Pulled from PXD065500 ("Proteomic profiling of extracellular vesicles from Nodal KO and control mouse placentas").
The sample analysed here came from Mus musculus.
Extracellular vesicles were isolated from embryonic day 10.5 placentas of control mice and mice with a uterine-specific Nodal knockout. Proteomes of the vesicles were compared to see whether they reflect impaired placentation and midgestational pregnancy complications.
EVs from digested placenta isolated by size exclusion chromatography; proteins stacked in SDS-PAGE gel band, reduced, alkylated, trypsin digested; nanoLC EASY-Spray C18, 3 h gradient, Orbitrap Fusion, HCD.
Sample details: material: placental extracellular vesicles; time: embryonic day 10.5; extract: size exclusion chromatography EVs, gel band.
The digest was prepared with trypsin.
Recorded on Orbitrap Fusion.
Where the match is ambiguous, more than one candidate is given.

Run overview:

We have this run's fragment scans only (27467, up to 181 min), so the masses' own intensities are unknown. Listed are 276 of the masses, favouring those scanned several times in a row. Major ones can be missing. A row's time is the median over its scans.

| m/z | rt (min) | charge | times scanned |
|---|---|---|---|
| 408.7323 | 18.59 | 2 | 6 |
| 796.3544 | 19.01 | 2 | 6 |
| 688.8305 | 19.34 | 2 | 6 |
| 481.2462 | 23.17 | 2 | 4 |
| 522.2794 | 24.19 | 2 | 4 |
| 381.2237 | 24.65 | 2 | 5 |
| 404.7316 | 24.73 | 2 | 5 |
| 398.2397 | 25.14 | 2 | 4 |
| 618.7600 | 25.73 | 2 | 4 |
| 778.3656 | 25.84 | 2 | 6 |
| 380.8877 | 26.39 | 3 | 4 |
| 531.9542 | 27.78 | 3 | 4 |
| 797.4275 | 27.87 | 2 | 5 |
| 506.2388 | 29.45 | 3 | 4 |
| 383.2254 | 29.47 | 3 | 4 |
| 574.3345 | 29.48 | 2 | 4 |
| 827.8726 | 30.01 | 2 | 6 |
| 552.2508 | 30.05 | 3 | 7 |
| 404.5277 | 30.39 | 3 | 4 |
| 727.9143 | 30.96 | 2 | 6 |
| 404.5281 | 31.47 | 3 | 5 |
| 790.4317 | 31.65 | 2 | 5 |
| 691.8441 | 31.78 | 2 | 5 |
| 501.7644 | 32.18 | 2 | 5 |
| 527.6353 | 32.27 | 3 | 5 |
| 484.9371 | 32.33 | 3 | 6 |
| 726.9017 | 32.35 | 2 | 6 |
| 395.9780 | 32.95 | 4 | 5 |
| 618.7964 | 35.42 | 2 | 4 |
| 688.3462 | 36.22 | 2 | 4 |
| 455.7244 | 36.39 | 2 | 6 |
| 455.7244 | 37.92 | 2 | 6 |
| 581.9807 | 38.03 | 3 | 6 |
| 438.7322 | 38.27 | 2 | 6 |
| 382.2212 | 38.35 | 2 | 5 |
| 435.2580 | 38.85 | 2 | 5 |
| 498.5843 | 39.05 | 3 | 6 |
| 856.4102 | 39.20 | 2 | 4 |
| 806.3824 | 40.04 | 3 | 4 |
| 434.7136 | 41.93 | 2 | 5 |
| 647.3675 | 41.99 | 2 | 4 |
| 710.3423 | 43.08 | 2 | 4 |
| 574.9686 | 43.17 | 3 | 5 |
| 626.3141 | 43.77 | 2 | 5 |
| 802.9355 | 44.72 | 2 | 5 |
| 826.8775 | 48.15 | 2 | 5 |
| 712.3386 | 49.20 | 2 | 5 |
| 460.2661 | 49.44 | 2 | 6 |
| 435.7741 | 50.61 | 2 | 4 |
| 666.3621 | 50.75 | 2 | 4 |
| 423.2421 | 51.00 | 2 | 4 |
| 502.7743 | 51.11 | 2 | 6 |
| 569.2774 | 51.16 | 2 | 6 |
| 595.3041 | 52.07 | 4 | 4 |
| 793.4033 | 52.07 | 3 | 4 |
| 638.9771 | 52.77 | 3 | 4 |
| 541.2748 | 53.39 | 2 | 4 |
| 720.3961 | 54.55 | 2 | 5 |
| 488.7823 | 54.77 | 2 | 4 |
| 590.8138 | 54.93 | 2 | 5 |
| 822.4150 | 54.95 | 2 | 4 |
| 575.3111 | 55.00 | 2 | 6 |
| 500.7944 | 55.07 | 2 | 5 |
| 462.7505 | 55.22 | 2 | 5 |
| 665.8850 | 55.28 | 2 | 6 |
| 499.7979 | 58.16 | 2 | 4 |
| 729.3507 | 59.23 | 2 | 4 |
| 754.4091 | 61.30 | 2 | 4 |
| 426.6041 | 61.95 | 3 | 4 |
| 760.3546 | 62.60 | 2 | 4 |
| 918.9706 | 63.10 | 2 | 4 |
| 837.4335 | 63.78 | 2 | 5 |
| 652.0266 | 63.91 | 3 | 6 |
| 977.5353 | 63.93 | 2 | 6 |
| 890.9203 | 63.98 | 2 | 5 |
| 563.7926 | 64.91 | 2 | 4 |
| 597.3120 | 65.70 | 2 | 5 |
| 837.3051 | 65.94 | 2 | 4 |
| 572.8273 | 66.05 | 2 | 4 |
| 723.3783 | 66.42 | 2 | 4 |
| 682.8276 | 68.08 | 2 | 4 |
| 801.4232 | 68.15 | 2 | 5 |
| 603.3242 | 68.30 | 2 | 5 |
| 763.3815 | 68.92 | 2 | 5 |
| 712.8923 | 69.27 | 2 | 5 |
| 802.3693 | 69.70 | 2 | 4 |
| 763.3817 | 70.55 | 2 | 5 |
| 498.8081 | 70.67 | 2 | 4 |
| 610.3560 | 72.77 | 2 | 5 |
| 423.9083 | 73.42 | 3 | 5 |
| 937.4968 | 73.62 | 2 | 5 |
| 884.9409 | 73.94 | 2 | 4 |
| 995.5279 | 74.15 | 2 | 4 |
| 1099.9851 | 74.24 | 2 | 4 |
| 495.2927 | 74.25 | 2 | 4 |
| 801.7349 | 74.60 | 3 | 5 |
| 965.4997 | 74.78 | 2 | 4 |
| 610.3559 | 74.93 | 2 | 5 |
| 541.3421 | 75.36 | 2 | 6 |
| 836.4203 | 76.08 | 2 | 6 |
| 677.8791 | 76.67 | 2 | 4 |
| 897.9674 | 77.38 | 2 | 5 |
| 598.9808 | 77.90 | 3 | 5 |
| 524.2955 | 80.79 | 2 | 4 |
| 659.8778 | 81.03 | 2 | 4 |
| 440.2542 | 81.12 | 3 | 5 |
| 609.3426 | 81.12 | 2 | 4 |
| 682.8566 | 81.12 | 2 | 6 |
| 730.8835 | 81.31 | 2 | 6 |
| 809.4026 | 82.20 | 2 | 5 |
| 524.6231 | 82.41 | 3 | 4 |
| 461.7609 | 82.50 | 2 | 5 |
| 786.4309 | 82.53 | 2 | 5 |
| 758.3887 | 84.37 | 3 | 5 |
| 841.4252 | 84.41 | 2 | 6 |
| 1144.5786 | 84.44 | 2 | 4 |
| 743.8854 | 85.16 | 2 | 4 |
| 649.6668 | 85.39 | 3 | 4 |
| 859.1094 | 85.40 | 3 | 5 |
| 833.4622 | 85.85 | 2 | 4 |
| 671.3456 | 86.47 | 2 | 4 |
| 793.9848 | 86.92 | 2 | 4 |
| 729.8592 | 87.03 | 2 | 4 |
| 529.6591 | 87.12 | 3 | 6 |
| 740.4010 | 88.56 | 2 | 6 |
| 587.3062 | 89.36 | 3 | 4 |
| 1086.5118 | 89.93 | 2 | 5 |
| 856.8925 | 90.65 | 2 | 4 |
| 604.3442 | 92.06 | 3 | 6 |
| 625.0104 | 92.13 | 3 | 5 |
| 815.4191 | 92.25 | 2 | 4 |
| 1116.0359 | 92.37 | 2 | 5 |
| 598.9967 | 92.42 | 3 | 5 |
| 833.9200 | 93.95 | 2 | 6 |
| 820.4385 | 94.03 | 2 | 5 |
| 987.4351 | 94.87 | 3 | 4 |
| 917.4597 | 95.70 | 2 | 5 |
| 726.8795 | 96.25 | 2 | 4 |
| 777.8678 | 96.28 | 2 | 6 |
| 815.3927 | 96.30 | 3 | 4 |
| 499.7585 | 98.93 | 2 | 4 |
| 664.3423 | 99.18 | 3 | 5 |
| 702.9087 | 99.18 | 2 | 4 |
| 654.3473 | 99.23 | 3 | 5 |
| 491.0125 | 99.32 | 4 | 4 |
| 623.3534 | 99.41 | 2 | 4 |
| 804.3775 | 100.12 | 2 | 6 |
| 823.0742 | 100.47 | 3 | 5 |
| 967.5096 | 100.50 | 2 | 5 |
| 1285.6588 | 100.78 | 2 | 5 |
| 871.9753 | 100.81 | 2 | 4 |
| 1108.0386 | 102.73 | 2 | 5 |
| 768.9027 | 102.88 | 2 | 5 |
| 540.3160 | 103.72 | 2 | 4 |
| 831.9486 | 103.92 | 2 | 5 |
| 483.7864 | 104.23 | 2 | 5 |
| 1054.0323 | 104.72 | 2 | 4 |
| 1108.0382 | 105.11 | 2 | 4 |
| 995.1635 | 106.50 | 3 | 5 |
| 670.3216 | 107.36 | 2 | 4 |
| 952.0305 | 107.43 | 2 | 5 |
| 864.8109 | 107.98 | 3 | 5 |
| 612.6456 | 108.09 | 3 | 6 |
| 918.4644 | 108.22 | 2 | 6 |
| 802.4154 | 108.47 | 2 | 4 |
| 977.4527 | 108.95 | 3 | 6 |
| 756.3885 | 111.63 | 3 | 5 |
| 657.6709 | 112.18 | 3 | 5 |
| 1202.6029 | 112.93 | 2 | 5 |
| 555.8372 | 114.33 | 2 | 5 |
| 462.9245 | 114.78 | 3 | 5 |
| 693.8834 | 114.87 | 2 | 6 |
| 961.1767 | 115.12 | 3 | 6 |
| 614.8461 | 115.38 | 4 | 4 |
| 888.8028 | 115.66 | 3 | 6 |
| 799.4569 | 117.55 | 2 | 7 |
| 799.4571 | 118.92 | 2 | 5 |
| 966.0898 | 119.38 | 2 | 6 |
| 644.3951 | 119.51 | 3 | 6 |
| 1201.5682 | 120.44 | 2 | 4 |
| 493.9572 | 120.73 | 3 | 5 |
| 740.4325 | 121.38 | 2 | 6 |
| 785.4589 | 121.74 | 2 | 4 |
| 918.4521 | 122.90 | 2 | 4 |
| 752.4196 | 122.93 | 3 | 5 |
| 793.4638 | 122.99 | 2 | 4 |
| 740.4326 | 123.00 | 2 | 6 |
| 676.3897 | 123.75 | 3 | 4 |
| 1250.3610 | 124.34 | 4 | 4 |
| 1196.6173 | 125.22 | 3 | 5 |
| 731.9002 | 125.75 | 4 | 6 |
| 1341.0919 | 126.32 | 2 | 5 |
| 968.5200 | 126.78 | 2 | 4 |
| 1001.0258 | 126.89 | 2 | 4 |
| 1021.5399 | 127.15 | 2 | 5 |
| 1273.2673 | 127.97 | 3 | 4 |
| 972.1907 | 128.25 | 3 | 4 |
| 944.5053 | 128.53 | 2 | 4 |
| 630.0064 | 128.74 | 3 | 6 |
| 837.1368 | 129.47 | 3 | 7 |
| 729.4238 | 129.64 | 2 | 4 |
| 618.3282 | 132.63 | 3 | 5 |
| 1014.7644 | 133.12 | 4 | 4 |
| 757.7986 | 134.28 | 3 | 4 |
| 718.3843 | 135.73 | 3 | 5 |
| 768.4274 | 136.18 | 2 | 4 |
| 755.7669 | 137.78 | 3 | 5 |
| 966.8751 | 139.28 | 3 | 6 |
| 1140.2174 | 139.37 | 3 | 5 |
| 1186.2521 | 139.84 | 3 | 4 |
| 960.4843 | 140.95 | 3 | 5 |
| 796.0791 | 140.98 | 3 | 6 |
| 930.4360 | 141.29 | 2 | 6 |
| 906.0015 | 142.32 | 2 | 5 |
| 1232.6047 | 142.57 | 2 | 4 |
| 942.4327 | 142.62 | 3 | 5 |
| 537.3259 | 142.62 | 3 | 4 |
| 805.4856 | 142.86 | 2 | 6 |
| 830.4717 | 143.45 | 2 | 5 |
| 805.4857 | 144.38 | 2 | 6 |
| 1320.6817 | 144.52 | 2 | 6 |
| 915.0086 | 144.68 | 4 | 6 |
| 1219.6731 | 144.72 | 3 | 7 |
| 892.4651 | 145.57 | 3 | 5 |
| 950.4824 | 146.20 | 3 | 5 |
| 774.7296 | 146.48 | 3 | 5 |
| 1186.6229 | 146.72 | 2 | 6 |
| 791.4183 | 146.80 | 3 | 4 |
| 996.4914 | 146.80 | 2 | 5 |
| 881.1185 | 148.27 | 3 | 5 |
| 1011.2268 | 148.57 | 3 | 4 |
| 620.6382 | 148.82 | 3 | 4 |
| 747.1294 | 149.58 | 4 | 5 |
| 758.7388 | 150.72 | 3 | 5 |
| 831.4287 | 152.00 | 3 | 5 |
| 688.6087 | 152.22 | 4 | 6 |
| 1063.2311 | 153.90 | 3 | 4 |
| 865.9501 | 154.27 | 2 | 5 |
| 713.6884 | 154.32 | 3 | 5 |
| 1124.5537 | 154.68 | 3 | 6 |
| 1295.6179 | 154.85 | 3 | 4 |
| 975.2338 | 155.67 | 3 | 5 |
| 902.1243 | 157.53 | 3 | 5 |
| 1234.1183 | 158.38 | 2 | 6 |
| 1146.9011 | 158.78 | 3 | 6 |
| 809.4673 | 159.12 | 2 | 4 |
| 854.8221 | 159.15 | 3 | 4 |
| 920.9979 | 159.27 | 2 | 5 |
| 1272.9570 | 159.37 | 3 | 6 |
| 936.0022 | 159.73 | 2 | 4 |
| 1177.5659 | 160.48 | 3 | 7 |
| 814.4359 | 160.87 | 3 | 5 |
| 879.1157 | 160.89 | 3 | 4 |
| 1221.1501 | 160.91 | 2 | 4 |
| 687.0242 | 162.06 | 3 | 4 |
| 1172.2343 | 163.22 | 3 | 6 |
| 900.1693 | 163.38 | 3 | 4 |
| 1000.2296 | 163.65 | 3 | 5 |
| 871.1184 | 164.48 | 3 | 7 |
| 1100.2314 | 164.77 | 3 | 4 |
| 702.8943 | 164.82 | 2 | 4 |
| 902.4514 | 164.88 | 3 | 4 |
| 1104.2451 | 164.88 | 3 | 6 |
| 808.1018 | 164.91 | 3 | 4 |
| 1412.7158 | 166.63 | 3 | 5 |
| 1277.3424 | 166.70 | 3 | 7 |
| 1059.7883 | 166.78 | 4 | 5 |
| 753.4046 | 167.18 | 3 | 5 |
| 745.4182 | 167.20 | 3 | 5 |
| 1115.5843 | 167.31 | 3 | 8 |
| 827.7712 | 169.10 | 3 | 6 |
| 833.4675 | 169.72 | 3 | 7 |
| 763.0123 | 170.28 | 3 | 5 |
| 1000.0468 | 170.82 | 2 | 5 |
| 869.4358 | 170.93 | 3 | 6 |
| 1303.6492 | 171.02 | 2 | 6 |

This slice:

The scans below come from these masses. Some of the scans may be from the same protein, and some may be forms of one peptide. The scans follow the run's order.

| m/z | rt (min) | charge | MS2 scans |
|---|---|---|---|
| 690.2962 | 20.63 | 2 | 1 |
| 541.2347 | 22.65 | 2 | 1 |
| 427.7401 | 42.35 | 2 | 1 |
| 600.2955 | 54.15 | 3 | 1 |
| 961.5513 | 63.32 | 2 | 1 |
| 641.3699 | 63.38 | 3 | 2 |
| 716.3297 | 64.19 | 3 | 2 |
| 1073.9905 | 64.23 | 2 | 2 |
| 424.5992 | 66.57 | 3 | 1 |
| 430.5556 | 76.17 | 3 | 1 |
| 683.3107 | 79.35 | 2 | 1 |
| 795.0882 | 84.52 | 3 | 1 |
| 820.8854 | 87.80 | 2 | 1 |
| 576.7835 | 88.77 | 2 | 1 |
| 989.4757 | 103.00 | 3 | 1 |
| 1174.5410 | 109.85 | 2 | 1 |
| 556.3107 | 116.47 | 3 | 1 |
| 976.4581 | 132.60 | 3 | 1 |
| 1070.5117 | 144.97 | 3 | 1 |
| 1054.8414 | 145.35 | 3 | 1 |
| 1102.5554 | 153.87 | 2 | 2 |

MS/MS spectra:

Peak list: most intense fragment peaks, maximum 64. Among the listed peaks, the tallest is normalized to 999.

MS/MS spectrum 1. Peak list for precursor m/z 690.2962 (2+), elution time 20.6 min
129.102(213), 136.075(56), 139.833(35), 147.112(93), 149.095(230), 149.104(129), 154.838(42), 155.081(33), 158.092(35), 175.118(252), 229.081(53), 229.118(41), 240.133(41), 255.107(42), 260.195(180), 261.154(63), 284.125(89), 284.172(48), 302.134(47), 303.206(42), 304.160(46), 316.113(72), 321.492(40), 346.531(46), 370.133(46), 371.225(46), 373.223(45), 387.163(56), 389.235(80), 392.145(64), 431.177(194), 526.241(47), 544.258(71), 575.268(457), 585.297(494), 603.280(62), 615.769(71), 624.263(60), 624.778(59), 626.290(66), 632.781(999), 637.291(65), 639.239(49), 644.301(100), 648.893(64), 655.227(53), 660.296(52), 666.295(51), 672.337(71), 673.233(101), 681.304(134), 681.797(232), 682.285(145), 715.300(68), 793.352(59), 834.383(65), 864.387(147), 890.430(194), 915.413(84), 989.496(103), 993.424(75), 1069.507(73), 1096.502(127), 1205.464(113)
Assignments: 175.118 y1 | 304.160 y2 | 793.352 y6 | 864.387 y7 | 993.424 y8 | 575.268 y9(2+) | 632.781 y10(2+) | 387.163 b3 | 715.300 b6 | 915.413 b8 | 1205.464 b10 | 158.092 y1-NH3 | 624.263 y10-NH3(2+) | 370.133 b3-NH3
First choice: DDREAQSIC[+58.0055]ER (0.90)
From: AP-2 complex subunit beta (Ap2b1, Q9DBG3) (or a close relative)

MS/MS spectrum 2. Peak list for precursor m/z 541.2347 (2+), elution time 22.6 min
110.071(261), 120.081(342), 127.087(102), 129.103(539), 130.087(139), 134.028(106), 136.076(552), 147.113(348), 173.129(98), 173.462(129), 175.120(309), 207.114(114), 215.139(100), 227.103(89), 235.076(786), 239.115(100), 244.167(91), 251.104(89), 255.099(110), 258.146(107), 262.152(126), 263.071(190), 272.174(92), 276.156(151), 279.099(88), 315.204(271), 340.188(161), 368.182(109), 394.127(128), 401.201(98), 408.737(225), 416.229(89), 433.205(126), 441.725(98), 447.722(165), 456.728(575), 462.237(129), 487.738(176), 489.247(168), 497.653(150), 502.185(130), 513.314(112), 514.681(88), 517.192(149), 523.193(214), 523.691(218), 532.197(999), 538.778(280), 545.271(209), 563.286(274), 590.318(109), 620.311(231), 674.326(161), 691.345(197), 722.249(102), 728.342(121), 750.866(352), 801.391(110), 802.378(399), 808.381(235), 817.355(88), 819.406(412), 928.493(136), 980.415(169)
Assignments: 147.113 y1 | 276.156 y2 | 462.237 y3 | 563.286 y4 | 691.345 y5 | 819.406 y6 | 980.415 y7 | 263.071 b2 | 129.103 y1-H2O | 130.087 y1-NH3 | 258.146 y2-H2O | 545.271 y4-H2O | 674.326 y5-NH3 | 801.391 y6-H2O | 802.378 y6-NH3 | 401.201 y6-H2O(2+) | 235.076 a2
First choice: TC[+58.0055]QQTWEK (0.90)
From: V-type proton ATPase subunit C 1 (Atp6v1c1, Q9Z1G3)

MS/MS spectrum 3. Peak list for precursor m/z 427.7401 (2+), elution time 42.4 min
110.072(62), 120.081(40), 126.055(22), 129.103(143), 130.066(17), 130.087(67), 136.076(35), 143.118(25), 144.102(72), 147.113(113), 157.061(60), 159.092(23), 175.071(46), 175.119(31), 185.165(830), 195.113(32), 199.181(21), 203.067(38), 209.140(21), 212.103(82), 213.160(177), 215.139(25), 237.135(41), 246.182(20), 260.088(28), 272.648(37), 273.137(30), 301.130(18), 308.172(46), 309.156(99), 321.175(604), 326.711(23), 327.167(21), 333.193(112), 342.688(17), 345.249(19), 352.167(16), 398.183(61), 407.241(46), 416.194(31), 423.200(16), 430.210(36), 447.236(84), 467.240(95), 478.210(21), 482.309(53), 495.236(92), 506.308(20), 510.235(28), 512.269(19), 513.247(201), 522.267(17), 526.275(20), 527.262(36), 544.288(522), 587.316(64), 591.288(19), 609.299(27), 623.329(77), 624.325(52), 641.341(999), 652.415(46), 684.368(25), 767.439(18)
Assignments: 175.119 y1 | 273.137 y5(2+) | 213.160 b2 | 527.262 y5-H2O | 624.325 y6-H2O | 407.241 b4-H2O | 185.165 a2
First choice: VIPDGPTR (0.80); alternatively something unlisted (0.20)
From: Vacuolar protein sorting 13D (Vps13d, B1ART2), if the peptide is right

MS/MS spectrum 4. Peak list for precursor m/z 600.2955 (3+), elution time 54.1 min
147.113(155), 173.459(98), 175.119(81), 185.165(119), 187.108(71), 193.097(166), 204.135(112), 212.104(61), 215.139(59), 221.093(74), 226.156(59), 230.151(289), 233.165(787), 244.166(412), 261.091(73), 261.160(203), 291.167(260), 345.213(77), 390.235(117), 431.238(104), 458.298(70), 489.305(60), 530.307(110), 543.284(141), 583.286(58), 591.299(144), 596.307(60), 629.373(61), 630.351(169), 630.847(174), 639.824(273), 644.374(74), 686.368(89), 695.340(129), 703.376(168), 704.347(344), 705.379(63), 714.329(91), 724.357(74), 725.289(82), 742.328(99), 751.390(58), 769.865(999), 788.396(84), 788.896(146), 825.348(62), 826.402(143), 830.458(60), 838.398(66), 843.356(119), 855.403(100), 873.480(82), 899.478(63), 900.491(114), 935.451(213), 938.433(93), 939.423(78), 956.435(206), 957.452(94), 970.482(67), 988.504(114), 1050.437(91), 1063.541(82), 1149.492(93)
Assignments: 147.113 y1 | 204.135 y2 | 291.167 y3 | 390.235 y4 | 489.305 y5 | 935.451 y9 | 1063.541 y10 | 596.307 y12(2+) | 639.824 y13(2+) | 704.347 y14(2+) | 769.865 y15(2+) | 826.402 y16(2+) | 261.160 b2 | 187.108 y2-NH3 | 695.340 y14-H2O(2+) | 233.165 a2 | 261.091 internal-ME
First choice: FIMESGAKGC[+58.0055]EVVVSGK (0.90)
From: Small ribosomal subunit protein uS3 (Rps3, P62908)

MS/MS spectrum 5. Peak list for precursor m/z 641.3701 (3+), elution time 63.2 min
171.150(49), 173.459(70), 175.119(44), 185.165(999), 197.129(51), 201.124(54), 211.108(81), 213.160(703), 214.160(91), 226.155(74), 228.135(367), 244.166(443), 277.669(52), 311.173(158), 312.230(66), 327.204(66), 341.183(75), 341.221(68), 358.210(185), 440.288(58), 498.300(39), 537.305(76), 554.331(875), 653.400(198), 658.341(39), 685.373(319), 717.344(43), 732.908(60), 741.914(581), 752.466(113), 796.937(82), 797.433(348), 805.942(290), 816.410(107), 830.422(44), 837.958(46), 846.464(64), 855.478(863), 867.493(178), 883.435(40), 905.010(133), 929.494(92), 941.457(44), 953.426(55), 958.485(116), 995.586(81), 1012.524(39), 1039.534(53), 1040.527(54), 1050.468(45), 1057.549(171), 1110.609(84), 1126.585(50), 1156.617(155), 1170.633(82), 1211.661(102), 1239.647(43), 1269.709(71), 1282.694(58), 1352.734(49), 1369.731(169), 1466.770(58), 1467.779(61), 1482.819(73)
Assignments: 244.166 y2 | 358.210 y3 | 554.331 y5 | 277.669 y5(2+) | 653.400 y6 | 327.204 y6(2+) | 752.466 y7 | 867.493 y8 | 995.586 y9 | 498.300 y9(2+) | 1110.609 y10 | 1211.661 y11 | 1282.694 y12 | 1369.731 y13 | 685.373 y13(2+) | 1482.819 y14 | 741.914 y14(2+) | 805.942 y15(2+) | 855.478 y16(2+) | 905.010 y17(2+) | 213.160 b2 | 312.230 b3 | 440.288 b4 | 1170.633 b11 | 1269.709 b12 | 226.155 y2-H2O | 341.183 y3-NH3 | 537.305 y5-NH3 | 732.908 y14-H2O(2+) | 796.937 y15-H2O(2+) | 797.433 y15-NH3(2+) | 846.464 y16-H2O(2+) | 185.165 a2 | 197.129 internal-VP | 201.124 internal-IS | 228.135 internal-VQ | 311.173 internal-PVN | 341.221 internal-VQI | 214.160 b2+i
First choice: LVVQISATDKDVVPVNPK (0.99)
From: Cadherin-5 (Cdh5, P55284)

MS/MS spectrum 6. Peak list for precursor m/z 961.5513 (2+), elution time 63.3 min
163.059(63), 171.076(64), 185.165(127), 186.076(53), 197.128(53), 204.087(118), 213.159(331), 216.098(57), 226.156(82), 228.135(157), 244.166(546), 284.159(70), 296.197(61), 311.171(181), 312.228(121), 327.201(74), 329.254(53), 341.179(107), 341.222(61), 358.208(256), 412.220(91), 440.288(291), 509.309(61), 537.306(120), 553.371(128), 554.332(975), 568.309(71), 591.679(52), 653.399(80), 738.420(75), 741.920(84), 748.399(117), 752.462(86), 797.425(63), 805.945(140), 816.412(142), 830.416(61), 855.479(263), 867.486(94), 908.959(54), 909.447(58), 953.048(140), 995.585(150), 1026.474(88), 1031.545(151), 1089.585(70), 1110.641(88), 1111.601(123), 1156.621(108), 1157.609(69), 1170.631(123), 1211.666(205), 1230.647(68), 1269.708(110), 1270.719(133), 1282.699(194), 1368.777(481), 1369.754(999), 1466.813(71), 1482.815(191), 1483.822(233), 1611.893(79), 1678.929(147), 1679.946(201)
Same neutral mass as scan 5, in a different charge state and at about the same time. The peaks in common include scan 5's y8, y9, y11, y12, y14, y14(2+), y15(2+) and y16(2+).
Assignments: 244.166 y2 | 358.208 y3 | 554.332 y5 | 653.399 y6 | 752.462 y7 | 867.486 y8 | 995.585 y9 | 1211.666 y11 | 1282.699 y12 | 1482.815 y14 | 741.920 y14(2+) | 805.945 y15(2+) | 855.479 y16(2+) | 213.159 b2 | 312.228 b3 | 440.288 b4 | 553.371 b5 | 1170.631 b11 | 1269.708 b12 | 1368.777 b13 | 1678.929 b16 | 226.156 y2-H2O | 341.179 y3-NH3 | 537.306 y5-NH3 | 797.425 y15-NH3(2+) | 185.165 a2 | 953.048 prec-NH3(2+) | 197.128 internal-VP | 228.135 internal-VQ | 296.197 internal-VVP | 311.171 internal-PVN | 327.201 internal-VVQ | 341.222 internal-VQI | 1270.719 b12+i | 1483.822 y14+i | 1679.946 b16+i
First choice: LVVQISATDKDVVPVNPK (0.99)
From: Cadherin-5 (Cdh5, P55284)

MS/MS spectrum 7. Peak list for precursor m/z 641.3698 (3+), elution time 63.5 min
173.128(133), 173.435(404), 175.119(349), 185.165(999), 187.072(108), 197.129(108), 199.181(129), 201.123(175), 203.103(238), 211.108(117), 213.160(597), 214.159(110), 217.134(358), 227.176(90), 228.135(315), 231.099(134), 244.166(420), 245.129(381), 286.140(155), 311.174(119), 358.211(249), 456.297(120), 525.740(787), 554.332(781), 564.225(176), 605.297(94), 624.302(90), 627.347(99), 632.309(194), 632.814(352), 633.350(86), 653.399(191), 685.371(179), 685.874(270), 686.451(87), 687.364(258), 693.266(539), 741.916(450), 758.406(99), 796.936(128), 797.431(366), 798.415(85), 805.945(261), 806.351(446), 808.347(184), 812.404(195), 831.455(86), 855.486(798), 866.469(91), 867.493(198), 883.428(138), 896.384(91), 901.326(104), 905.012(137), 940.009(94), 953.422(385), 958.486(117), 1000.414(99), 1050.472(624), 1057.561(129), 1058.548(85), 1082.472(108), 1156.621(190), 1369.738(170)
The same neutral mass as scan 6, in a different charge state and at about the same time. The peaks in common include that scan's y2, y3, y5, y6, y8, y14(2+), y15(2+) and y16(2+).
Assignments: 244.166 y2 | 358.211 y3 | 554.332 y5 | 653.399 y6 | 867.493 y8 | 1369.738 y13 | 685.371 y13(2+) | 741.916 y14(2+) | 805.945 y15(2+) | 855.486 y16(2+) | 905.012 y17(2+) | 213.160 b2 | 633.350 y12-NH3(2+) | 796.936 y15-H2O(2+) | 797.431 y15-NH3(2+) | 831.455 b16-NH3(2+) | 185.165 a2 | 311.174 internal-PVN | 214.159 b2+i | 685.874 y13(2+)+i
First choice: LVVQISATDKDVVPVNPK (0.99)
From: Cadherin-5 (Cdh5, P55284)

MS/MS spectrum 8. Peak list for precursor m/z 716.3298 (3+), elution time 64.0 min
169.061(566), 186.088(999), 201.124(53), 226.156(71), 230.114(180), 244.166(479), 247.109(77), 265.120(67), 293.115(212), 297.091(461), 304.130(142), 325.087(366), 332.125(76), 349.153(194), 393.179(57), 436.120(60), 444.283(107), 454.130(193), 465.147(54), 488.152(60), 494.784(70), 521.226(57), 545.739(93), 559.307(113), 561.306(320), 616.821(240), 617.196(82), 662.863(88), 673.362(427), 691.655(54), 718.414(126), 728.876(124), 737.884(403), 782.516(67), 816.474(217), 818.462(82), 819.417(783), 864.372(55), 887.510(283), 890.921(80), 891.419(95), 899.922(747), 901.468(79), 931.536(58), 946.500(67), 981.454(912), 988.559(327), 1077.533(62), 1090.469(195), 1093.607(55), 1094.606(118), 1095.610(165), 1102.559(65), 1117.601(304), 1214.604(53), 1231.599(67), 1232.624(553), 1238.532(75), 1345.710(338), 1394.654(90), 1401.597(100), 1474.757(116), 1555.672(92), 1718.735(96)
Assignments: 244.166 y2 | 561.306 y5 | 816.474 y7 | 887.510 y8 | 988.559 y9 | 494.784 y9(2+) | 1117.601 y10 | 559.307 y10(2+) | 1232.624 y11 | 616.821 y11(2+) | 1345.710 y12 | 673.362 y12(2+) | 1474.757 y13 | 737.884 y13(2+) | 819.417 y14(2+) | 899.922 y15(2+) | 981.454 y16(2+) | 186.088 b2 | 349.153 b3 | 226.156 y2-H2O | 728.876 y13-H2O(2+) | 890.921 y15-H2O(2+) | 169.061 b2-NH3 | 332.125 b3-NH3 | 265.120 internal-YE-CO | 293.115 internal-YE | 297.091 internal-YC[+58.0055]-CO | 325.087 internal-YC[+58.0055] | 436.120 internal-C[+58.0055]YE-H2O | 454.130 internal-C[+58.0055]YE | 488.152 internal-YC[+58.0055]Y | 521.226 internal-YELD | 617.196 internal-YC[+58.0055]YE | 891.419 y15-H2O(2+)+i
First choice: GQYC[+58.0055]YELDETAVRPGYPK (0.90)
From: Vitronectin (Vtn, P29788)

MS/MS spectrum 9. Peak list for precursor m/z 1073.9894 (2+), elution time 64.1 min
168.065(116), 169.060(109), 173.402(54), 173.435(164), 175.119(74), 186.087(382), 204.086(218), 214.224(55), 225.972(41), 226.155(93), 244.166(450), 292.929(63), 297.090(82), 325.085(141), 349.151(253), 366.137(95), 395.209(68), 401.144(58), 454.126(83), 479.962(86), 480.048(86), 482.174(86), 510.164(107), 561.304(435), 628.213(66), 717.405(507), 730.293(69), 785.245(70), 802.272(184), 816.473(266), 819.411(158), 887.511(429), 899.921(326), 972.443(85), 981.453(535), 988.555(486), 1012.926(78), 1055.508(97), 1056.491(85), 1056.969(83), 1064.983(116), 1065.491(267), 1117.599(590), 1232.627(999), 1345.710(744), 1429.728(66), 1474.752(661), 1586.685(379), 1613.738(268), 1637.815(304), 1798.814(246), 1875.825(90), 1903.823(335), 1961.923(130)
Same neutral mass as scan 8, at another charge and at about the same time. Recurring here: that scan's y9, y10, y11, y12, y13, y14(2+), y15(2+) and y16(2+).
Assignments: 244.166 y2 | 561.304 y5 | 717.405 y6 | 816.473 y7 | 887.511 y8 | 988.555 y9 | 1117.599 y10 | 1232.627 y11 | 1345.710 y12 | 1474.752 y13 | 1637.815 y14 | 819.411 y14(2+) | 899.921 y15(2+) | 981.453 y16(2+) | 186.087 b2 | 349.151 b3 | 510.164 b4 | 802.272 b6 | 1586.685 b13 | 1903.823 b16 | 226.155 y2-H2O | 972.443 y16-H2O(2+) | 169.060 b2-NH3 | 785.245 b6-NH3 | 482.174 a4 | 1875.825 a16 | 1064.983 prec-H2O(2+) | 297.090 internal-YC[+58.0055]-CO | 325.085 internal-YC[+58.0055] | 454.126 internal-C[+58.0055]YE | 1065.491 prec-H2O(2+)+i
First choice: GQYC[+58.0055]YELDETAVRPGYPK (0.90)
From: Vitronectin (Vtn, P29788)

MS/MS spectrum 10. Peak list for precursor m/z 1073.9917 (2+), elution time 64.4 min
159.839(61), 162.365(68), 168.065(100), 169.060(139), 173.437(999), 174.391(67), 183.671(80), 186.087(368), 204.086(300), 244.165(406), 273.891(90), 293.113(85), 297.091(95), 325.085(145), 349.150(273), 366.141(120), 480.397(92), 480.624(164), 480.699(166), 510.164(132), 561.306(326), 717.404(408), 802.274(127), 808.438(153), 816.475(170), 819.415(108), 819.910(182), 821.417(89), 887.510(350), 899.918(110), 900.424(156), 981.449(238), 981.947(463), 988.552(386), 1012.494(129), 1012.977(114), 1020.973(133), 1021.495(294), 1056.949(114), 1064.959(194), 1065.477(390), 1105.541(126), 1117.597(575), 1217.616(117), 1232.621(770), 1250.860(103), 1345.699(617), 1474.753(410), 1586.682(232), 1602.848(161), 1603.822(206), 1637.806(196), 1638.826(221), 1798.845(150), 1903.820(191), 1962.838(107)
The same neutral mass as scan 8, in a different charge state and at about the same time. Recurring here: scan 8's y9, y10, y11, y12, y13, y14(2+), y15(2+) and y16(2+).
Assignments: 244.165 y2 | 561.306 y5 | 717.404 y6 | 816.475 y7 | 887.510 y8 | 988.552 y9 | 1117.597 y10 | 1232.621 y11 | 1345.699 y12 | 1474.753 y13 | 1637.806 y14 | 819.415 y14(2+) | 1798.845 y15 | 899.918 y15(2+) | 981.449 y16(2+) | 186.087 b2 | 349.150 b3 | 510.164 b4 | 802.274 b6 | 1586.682 b13 | 1903.820 b16 | 169.060 b2-NH3 | 1065.477 prec-NH3(2+) | 293.113 internal-YE | 297.091 internal-YC[+58.0055]-CO | 325.085 internal-YC[+58.0055] | 819.910 y14(2+)+i | 900.424 y15(2+)+i | 981.947 y16(2+)+i | 1638.826 y14+i
First choice: GQYC[+58.0055]YELDETAVRPGYPK (0.90)
From: Vitronectin (Vtn, P29788)

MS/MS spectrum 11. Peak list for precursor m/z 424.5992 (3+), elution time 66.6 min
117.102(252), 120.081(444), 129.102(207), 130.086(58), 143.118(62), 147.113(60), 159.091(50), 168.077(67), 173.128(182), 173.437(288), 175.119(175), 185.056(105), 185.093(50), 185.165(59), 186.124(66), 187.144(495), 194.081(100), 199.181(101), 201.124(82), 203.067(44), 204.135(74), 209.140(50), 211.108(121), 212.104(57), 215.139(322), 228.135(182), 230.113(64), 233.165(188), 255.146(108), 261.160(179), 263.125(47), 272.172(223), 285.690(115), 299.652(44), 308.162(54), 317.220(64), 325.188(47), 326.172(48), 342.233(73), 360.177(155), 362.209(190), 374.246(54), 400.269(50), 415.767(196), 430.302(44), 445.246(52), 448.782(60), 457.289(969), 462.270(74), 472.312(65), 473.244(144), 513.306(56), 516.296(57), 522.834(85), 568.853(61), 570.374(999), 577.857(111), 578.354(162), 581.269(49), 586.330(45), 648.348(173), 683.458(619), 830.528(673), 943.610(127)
Assignments: 175.119 y1 | 272.172 y2 | 400.269 y3 | 457.289 y4 | 570.374 y5 | 285.690 y5(2+) | 683.458 y6 | 342.233 y6(2+) | 830.528 y7 | 415.767 y7(2+) | 943.610 y8 | 472.312 y8(2+) | 522.834 y9(2+) | 228.135 b2 | 255.146 y2-NH3 | 577.857 y10-H2O(2+) | 578.354 y10-NH3(2+) | 211.108 b2-NH3 | 186.124 internal-GK | 187.144 internal-TL-CO | 212.104 internal-QT-H2O | 215.139 internal-TL | 230.113 internal-QT | 233.165 internal-LF-CO | 261.160 internal-LF | 362.209 internal-TLF | 374.246 internal-LFL | 120.081 immonium F
First choice: VQTLFLLGKPR (0.99)
From: Beta-1,3-galactosyltransferase 4 (B3galt4, Q9Z0F0)

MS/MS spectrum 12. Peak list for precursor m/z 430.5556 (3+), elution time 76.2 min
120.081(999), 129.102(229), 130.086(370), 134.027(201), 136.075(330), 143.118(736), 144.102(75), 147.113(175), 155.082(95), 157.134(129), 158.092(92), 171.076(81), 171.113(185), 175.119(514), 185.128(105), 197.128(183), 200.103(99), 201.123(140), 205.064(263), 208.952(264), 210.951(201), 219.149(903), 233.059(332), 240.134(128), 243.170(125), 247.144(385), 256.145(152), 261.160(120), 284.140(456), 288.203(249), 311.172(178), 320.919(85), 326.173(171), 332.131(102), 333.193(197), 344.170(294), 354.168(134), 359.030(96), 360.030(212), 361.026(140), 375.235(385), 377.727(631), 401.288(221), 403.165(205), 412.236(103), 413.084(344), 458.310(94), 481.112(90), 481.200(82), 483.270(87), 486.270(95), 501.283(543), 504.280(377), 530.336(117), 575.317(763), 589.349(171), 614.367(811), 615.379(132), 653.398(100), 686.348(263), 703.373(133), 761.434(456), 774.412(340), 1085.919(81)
Assignments: 175.119 y1 | 288.203 y2 | 375.235 y3 | 504.280 y4 | 575.317 y5 | 703.373 y6 | 774.412 y7 | 171.113 b2 | 332.131 b3 | 403.165 b4 | 158.092 y1-NH3 | 486.270 y4-H2O | 686.348 y6-NH3 | 143.118 a2
First choice: GLC[+58.0055]AIAQAESLR (0.90)
From: Small ribosomal subunit protein uS3 (Rps3, P62908)

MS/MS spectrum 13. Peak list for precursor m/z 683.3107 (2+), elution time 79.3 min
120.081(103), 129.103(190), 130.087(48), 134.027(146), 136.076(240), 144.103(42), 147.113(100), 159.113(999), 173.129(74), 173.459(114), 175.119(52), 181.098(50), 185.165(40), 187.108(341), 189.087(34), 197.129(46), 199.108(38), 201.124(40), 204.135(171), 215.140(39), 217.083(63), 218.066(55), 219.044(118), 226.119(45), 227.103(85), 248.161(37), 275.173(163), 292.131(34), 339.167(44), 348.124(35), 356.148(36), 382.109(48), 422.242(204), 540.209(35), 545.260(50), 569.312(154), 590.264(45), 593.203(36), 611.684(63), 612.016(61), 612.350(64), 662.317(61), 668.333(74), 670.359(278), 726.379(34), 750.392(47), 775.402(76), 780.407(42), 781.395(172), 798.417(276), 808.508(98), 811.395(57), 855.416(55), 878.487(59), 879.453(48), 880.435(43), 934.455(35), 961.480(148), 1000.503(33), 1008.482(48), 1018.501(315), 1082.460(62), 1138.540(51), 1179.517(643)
Assignments: 147.113 y1 | 204.135 y2 | 275.173 y3 | 422.242 y4 | 569.312 y5 | 670.359 y6 | 798.417 y7 | 961.480 y8 | 1018.501 y9 | 1179.517 y10 | 590.264 y10(2+) | 187.108 b2 | 348.124 b3 | 129.103 y1-H2O | 130.087 y1-NH3 | 780.407 y7-H2O | 781.395 y7-NH3 | 159.113 a2 | 219.044 internal-C[+58.0055]G | 292.131 internal-YQ | 382.109 internal-C[+58.0055]GY | 120.081 immonium F | 136.076 immonium Y
First choice: SVC[+58.0055]GYQTFFAGK (0.90)
From: N-acetylglucosamine-6-sulfatase (Gns, Q8BFR4)

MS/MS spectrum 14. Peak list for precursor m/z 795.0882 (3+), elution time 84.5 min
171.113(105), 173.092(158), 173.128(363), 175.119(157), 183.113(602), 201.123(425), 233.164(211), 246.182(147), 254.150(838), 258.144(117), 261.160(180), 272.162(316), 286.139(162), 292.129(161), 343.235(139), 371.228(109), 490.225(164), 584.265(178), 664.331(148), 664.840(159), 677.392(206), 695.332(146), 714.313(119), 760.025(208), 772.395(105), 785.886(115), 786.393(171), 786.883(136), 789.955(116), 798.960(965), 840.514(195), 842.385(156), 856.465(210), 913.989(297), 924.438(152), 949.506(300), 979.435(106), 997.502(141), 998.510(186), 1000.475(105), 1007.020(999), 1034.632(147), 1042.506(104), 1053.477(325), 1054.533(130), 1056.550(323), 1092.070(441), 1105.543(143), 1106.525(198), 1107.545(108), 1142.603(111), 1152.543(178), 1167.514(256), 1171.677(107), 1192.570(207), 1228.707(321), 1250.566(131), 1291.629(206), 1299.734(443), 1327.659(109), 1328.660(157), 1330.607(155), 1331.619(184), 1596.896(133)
Assignments: 246.182 y2 | 1034.632 y9 | 1171.677 y10 | 1228.707 y11 | 1299.734 y12 | 1596.896 y15 | 798.960 y15(2+) | 856.465 y16(2+) | 913.989 y17(2+) | 949.506 y18(2+) | 1007.020 y19(2+) | 1056.550 y20(2+) | 1092.070 y21(2+) | 1142.603 y22(2+) | 201.123 b2 | 272.162 b3 | 371.228 b4 | 789.955 y15-H2O(2+) | 998.510 y19-NH3(2+) | 183.113 b2-H2O | 254.150 b3-H2O | 1331.619 b14-H2O | 173.128 a2 | 343.235 a4 | 171.113 internal-AV | 173.092 internal-TA | 286.139 internal-AVD
First choice: VTAVDADDPTVAGHATVLYQIVK (0.99)
From: Cadherin-5 (Cdh5, P55284)
Likely co-fragmented peptide: GYAFVEFESEDVAK (2+, m/z 795.87): 292.129 b3 | 924.438 y8 | 1053.477 y9 | 1152.543 y10

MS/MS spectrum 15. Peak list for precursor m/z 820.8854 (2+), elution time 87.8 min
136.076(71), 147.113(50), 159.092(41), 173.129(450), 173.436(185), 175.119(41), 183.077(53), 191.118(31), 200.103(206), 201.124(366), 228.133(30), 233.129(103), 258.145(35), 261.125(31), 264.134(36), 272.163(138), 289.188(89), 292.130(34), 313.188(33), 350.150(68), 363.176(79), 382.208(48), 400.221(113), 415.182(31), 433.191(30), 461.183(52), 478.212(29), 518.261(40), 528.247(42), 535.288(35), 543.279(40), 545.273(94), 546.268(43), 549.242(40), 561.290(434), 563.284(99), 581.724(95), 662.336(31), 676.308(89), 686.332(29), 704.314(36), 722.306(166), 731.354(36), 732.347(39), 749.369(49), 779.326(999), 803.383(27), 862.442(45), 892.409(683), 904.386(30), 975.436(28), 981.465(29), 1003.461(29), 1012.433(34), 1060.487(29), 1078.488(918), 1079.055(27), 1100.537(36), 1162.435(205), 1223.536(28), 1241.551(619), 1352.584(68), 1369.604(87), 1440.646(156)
Assignments: 147.113 y1 | 561.290 y5 | 722.306 y6 | 779.326 y7 | 892.409 y8 | 1078.488 y9 | 1241.551 y10 | 1369.604 y11 | 1440.646 y12 | 201.124 b2 | 272.163 b3 | 400.221 b4 | 563.284 b5 | 749.369 b6 | 862.442 b7 | 258.145 y2-H2O | 543.279 y5-H2O | 1060.487 y9-H2O | 1223.536 y10-H2O | 1352.584 y11-NH3 | 676.308 y11-H2O(2+) | 382.208 b4-H2O | 545.273 b5-H2O | 731.354 b6-H2O | 732.347 b6-NH3 | 173.129 a2 | 535.288 a5 | 200.103 internal-AQ | 264.134 internal-QY-CO | 292.130 internal-QY | 313.188 internal-IAQ | 350.150 internal-YW | 415.182 internal-PTSE | 478.212 internal-QYW | 549.242 internal-AQYW | 136.076 immonium Y | 159.092 immonium W | 546.268 b5-H2O+i
First choice: SIAQYWLGC[+58.0055]PTSEK (0.90)
From: Vitronectin (Vtn, P29788)

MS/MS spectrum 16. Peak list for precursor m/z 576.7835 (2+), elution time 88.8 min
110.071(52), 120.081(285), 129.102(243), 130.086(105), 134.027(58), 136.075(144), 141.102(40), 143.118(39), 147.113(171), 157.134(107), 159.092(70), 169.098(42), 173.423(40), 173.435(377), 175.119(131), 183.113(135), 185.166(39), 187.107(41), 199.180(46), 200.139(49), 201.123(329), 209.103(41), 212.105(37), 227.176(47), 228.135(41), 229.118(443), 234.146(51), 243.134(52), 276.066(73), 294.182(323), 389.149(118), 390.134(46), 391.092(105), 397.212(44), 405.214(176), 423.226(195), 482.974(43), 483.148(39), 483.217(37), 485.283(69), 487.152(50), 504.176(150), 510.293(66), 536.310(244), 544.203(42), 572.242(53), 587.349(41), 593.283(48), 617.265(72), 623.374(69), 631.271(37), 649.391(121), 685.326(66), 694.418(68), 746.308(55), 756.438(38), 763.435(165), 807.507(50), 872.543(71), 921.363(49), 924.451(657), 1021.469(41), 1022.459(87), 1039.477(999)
Assignments: 147.113 y1 | 294.182 y2 | 423.226 y3 | 536.310 y4 | 649.391 y5 | 763.435 y6 | 924.451 y7 | 1039.477 y8 | 229.118 b2 | 390.134 b3 | 504.176 b4 | 617.265 b5 | 129.102 y1-H2O | 130.086 y1-NH3 | 405.214 y3-H2O | 1021.469 y8-H2O | 1022.459 y8-NH3 | 487.152 b4-NH3 | 201.123 a2 | 199.180 internal-LL-CO | 200.139 internal-NL-CO | 227.176 internal-LL | 228.135 internal-NL | 243.134 internal-LE | 276.066 internal-C[+58.0055]N | 389.149 internal-C[+58.0055]NL | 391.092 internal-DC[+58.0055]N | 120.081 immonium F
First choice: IDC[+58.0055]NLLEFK (0.90)
From: V-type proton ATPase subunit C 1 (Atp6v1c1, Q9Z1G3)

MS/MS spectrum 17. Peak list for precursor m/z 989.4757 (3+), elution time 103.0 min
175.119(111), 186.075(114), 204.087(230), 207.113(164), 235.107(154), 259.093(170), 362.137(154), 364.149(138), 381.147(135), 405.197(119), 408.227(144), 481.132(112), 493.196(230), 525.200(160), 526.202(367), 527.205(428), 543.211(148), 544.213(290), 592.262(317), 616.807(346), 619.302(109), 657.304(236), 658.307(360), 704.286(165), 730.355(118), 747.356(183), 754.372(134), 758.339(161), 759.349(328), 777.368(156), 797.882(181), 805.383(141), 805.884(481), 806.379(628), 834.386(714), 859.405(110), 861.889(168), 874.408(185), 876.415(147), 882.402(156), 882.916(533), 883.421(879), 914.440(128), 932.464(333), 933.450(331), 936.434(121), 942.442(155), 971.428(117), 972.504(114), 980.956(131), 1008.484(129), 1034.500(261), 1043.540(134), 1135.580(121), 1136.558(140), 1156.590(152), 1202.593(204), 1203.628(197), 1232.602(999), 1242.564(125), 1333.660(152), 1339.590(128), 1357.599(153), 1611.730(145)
Assignments: 405.197 y3 | 619.302 y5 | 747.356 y6 | 834.386 y7 | 933.450 y8 | 1034.500 y9 | 1135.580 y10 | 1232.602 y11 | 616.807 y11(2+) | 1333.660 y12 | 235.107 b2 | 364.149 b3 | 493.196 b4 | 592.262 b5 | 932.464 b8 | 658.307 y12-H2O(2+) | 914.440 b8-H2O | 207.113 a2
First choice: SFEEVINIVGQTSDNTPTTVSQDVEEK (0.99)
From: Serine/threonine-protein kinase/endoribonuclease IRE1 (Ern1, Q9EQY0)

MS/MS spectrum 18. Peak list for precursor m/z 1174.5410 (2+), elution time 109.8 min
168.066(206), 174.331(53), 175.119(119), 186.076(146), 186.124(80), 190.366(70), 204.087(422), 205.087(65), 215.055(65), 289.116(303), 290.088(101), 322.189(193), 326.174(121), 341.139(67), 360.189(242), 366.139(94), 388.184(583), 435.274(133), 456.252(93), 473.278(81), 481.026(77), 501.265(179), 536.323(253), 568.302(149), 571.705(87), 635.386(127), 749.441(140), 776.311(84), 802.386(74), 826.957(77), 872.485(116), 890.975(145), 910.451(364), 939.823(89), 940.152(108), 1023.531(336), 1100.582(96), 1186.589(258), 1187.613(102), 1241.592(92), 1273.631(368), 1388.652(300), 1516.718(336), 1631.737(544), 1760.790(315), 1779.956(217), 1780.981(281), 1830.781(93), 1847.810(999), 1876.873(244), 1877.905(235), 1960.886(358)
Assignments: 175.119 y1 | 322.189 y2 | 435.274 y3 | 536.323 y4 | 635.386 y5 | 749.441 y6 | 910.451 y7 | 1023.531 y8 | 1186.589 y9 | 1273.631 y10 | 1388.652 y11 | 1516.718 y12 | 1631.737 y13 | 1760.790 y14 | 1847.810 y15 | 1960.886 y16 | 289.116 b3 | 388.184 b4 | 501.265 b5 | 1830.781 y15-NH3 | 360.189 a4 | 473.278 a5
First choice: SSNVLSEDQDSYLC[+58.0055]NVTLFR (0.90)
From: V-type proton ATPase subunit C 1 (Atp6v1c1, Q9Z1G3)

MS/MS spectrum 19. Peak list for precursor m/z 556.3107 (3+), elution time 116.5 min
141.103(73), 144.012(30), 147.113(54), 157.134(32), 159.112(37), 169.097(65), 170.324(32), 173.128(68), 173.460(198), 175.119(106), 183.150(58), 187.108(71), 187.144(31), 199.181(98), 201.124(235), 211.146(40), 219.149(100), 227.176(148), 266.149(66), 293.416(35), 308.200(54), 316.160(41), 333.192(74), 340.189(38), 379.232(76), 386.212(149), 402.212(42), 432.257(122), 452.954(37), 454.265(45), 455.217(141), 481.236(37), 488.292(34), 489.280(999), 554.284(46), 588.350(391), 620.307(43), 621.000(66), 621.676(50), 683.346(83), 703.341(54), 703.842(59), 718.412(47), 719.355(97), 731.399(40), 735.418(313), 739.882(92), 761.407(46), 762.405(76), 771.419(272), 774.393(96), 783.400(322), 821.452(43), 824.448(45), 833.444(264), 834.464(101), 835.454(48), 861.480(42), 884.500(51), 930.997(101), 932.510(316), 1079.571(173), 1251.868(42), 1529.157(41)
Assignments: 175.119 y1 | 333.192 y3 | 432.257 y4 | 489.280 y5 | 588.350 y6 | 735.418 y7 | 169.097 b2 | 266.149 b3 | 379.232 b4 | 718.412 b7 | 833.444 b8 | 932.510 b9 | 1079.571 b10 | 316.160 y3-NH3 | 141.103 a2 | 159.112 internal-VS-CO | 183.150 internal-PL-CO | 187.108 internal-VS | 211.146 internal-PL | 308.200 internal-PPL | 340.189 internal-PLE | 455.217 internal-PLED | 554.284 internal-PLEDV
First choice: APPLPLEDVFVGVSAR (0.99)
From: Beta-1,3-galactosyltransferase 4 (B3galt4, Q9Z0F0)

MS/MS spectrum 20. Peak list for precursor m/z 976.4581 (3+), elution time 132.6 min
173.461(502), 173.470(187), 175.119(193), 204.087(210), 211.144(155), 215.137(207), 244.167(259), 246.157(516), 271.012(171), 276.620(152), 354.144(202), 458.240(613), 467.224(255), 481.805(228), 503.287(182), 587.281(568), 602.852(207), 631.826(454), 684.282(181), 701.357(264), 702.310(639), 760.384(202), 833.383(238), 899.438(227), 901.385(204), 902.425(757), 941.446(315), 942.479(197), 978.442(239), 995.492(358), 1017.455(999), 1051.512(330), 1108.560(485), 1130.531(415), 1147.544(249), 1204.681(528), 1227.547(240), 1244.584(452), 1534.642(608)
Assignments: 175.119 y1 | 246.157 y2 | 458.240 y4 | 587.281 y5 | 702.310 y6 | 902.425 y8 | 1017.455 y9 | 1130.531 y10 | 1244.584 y11 | 1534.642 y13 | 995.492 b8 | 1108.560 b9 | 899.438 b15(2+) | 1227.547 y11-NH3 | 631.826 b11-H2O(2+) | 215.137 internal-TL
First choice: YPNKYESIIATLC[+58.0055]ENLDSLDEPDAR (0.90)
From: AP-2 complex subunit beta (Ap2b1, Q9DBG3)

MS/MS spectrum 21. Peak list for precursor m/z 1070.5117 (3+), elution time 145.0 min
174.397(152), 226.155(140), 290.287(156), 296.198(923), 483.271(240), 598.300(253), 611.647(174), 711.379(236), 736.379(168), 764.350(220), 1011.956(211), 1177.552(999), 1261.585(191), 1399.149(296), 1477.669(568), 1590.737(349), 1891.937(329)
Assignments: 483.271 y5 | 598.300 y6 | 711.379 y7 | 1261.585 y11 | 1477.669 y13 | 1590.737 y14 | 1891.937 y17 | 1011.956 y18(2+) | 1177.552 y21(2+) | 1399.149 y25(2+) | 296.198 b3-H2O
First choice: VTLVAEENPFSMGMLLSEEC[+58.0055]FILDHGAAK (0.90)
From: Scinderin (Scin, Q60604)

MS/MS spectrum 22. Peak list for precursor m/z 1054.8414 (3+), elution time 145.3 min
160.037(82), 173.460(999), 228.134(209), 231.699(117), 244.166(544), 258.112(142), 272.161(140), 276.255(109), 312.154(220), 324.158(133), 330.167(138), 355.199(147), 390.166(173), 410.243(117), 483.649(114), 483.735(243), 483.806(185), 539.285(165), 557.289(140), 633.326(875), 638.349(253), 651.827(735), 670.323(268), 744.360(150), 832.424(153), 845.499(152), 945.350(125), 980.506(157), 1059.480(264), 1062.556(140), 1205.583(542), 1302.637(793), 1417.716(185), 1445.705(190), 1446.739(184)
Assignments: 244.166 y2 | 633.326 y5 | 832.424 y7 | 1205.583 y10 | 1302.637 y11 | 651.827 y11(2+) | 330.167 b3 | 557.289 b5 | 355.199 y3-H2O | 744.360 y6-NH3 | 312.154 b3-H2O | 539.285 b5-H2O | 638.349 b6-H2O | 228.134 internal-VQ | 324.158 internal-PPE | 390.166 internal-PYE | 670.323 internal-PPEFAQ
First choice: ESIVQVYIEVLDENDNPPEFAQPYEPK (0.90)
From: Cadherin-5 (Cdh5, P55284)

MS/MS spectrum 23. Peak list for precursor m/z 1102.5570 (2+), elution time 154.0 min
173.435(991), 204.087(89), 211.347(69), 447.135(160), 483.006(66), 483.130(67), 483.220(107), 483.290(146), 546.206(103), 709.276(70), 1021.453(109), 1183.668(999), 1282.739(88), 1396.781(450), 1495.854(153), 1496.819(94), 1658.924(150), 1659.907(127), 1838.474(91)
Assignments: 1183.668 y10 | 1282.739 y11 | 1396.781 y12 | 1495.854 y13 | 1658.924 y14 | 447.135 b4 | 546.206 b5 | 709.276 b6 | 1021.453 b9 | 1659.907 y14+i
First choice: TDDDVYVNVPELVSELIQR (0.90)
From: Beta-1,3-galactosyltransferase 4 (B3galt4, Q9Z0F0)

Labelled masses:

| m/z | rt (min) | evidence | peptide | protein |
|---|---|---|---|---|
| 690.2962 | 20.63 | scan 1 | DDREAQSIC[+58.0055]ER | Ap2b1 (or a close relative) |
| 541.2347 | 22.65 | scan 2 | TC[+58.0055]QQTWEK | Atp6v1c1 |
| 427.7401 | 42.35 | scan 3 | VIPDGPTR (uncertain) | Vps13d, if the peptide is right |
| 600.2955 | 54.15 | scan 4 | FIMESGAKGC[+58.0055]EVVVSGK | Rps3 |
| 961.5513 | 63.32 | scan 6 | LVVQISATDKDVVPVNPK | Cdh5 |
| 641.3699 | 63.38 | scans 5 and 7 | LVVQISATDKDVVPVNPK | Cdh5 |
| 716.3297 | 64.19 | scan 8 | GQYC[+58.0055]YELDETAVRPGYPK | Vtn |
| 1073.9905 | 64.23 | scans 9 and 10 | GQYC[+58.0055]YELDETAVRPGYPK | Vtn |
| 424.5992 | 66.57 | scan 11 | VQTLFLLGKPR | B3galt4 |
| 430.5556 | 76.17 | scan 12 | GLC[+58.0055]AIAQAESLR | Rps3 |
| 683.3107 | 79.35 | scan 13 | SVC[+58.0055]GYQTFFAGK | Gns |
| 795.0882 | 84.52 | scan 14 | VTAVDADDPTVAGHATVLYQIVK | Cdh5 |
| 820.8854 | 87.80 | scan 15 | SIAQYWLGC[+58.0055]PTSEK | Vtn |
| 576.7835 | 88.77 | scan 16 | IDC[+58.0055]NLLEFK | Atp6v1c1 |
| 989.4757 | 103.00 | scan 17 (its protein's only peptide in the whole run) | SFEEVINIVGQTSDNTPTTVSQDVEEK | Ern1 (rests on one peptide) |
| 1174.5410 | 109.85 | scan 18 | SSNVLSEDQDSYLC[+58.0055]NVTLFR | Atp6v1c1 |
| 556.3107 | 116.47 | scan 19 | APPLPLEDVFVGVSAR | B3galt4 |
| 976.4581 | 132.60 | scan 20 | YPNKYESIIATLC[+58.0055]ENLDSLDEPDAR | Ap2b1 |
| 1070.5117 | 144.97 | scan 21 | VTLVAEENPFSMGMLLSEEC[+58.0055]FILDHGAAK | Scin |
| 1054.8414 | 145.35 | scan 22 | ESIVQVYIEVLDENDNPPEFAQPYEPK | Cdh5 |
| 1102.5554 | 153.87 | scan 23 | TDDDVYVNVPELVSELIQR | B3galt4 |

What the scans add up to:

- Scans 1 and 20: 2 peptides of AP-2 complex subunit beta (Ap2b1, Q9DBG3). These scans cover residues 233-243 and 421-445 of its 937 residues. 1 of the peptides could also come from a close relative.
- Scans 2, 16 and 18: 3 peptides of V-type proton ATPase subunit C 1 (Atp6v1c1, Q9Z1G3). These scans cover residues 14-21, 212-231 and 374-382 of its 382 residues.
- Scans 4 and 12: 2 peptides of Small ribosomal subunit protein uS3 (Rps3, P62908). These scans cover residues 95-106 and 125-141 of its 243 residues.
- Scans 5, 6, 7, 14 and 22: 3 peptides of Cadherin-5 (Cdh5, P55284). These scans cover residues 171-193, 459-485 and 495-512 of its 784 residues.
- Scans 8, 9, 10 and 15: 2 peptides of Vitronectin (Vtn, P29788). These scans cover residues 176-193 and 465-478 of its 478 residues.
- Scans 11, 19 and 23: 3 peptides of Beta-1,3-galactosyltransferase 4 (B3galt4, Q9Z0F0). These scans cover residues 105-115, 168-186 and 277-292 of its 371 residues.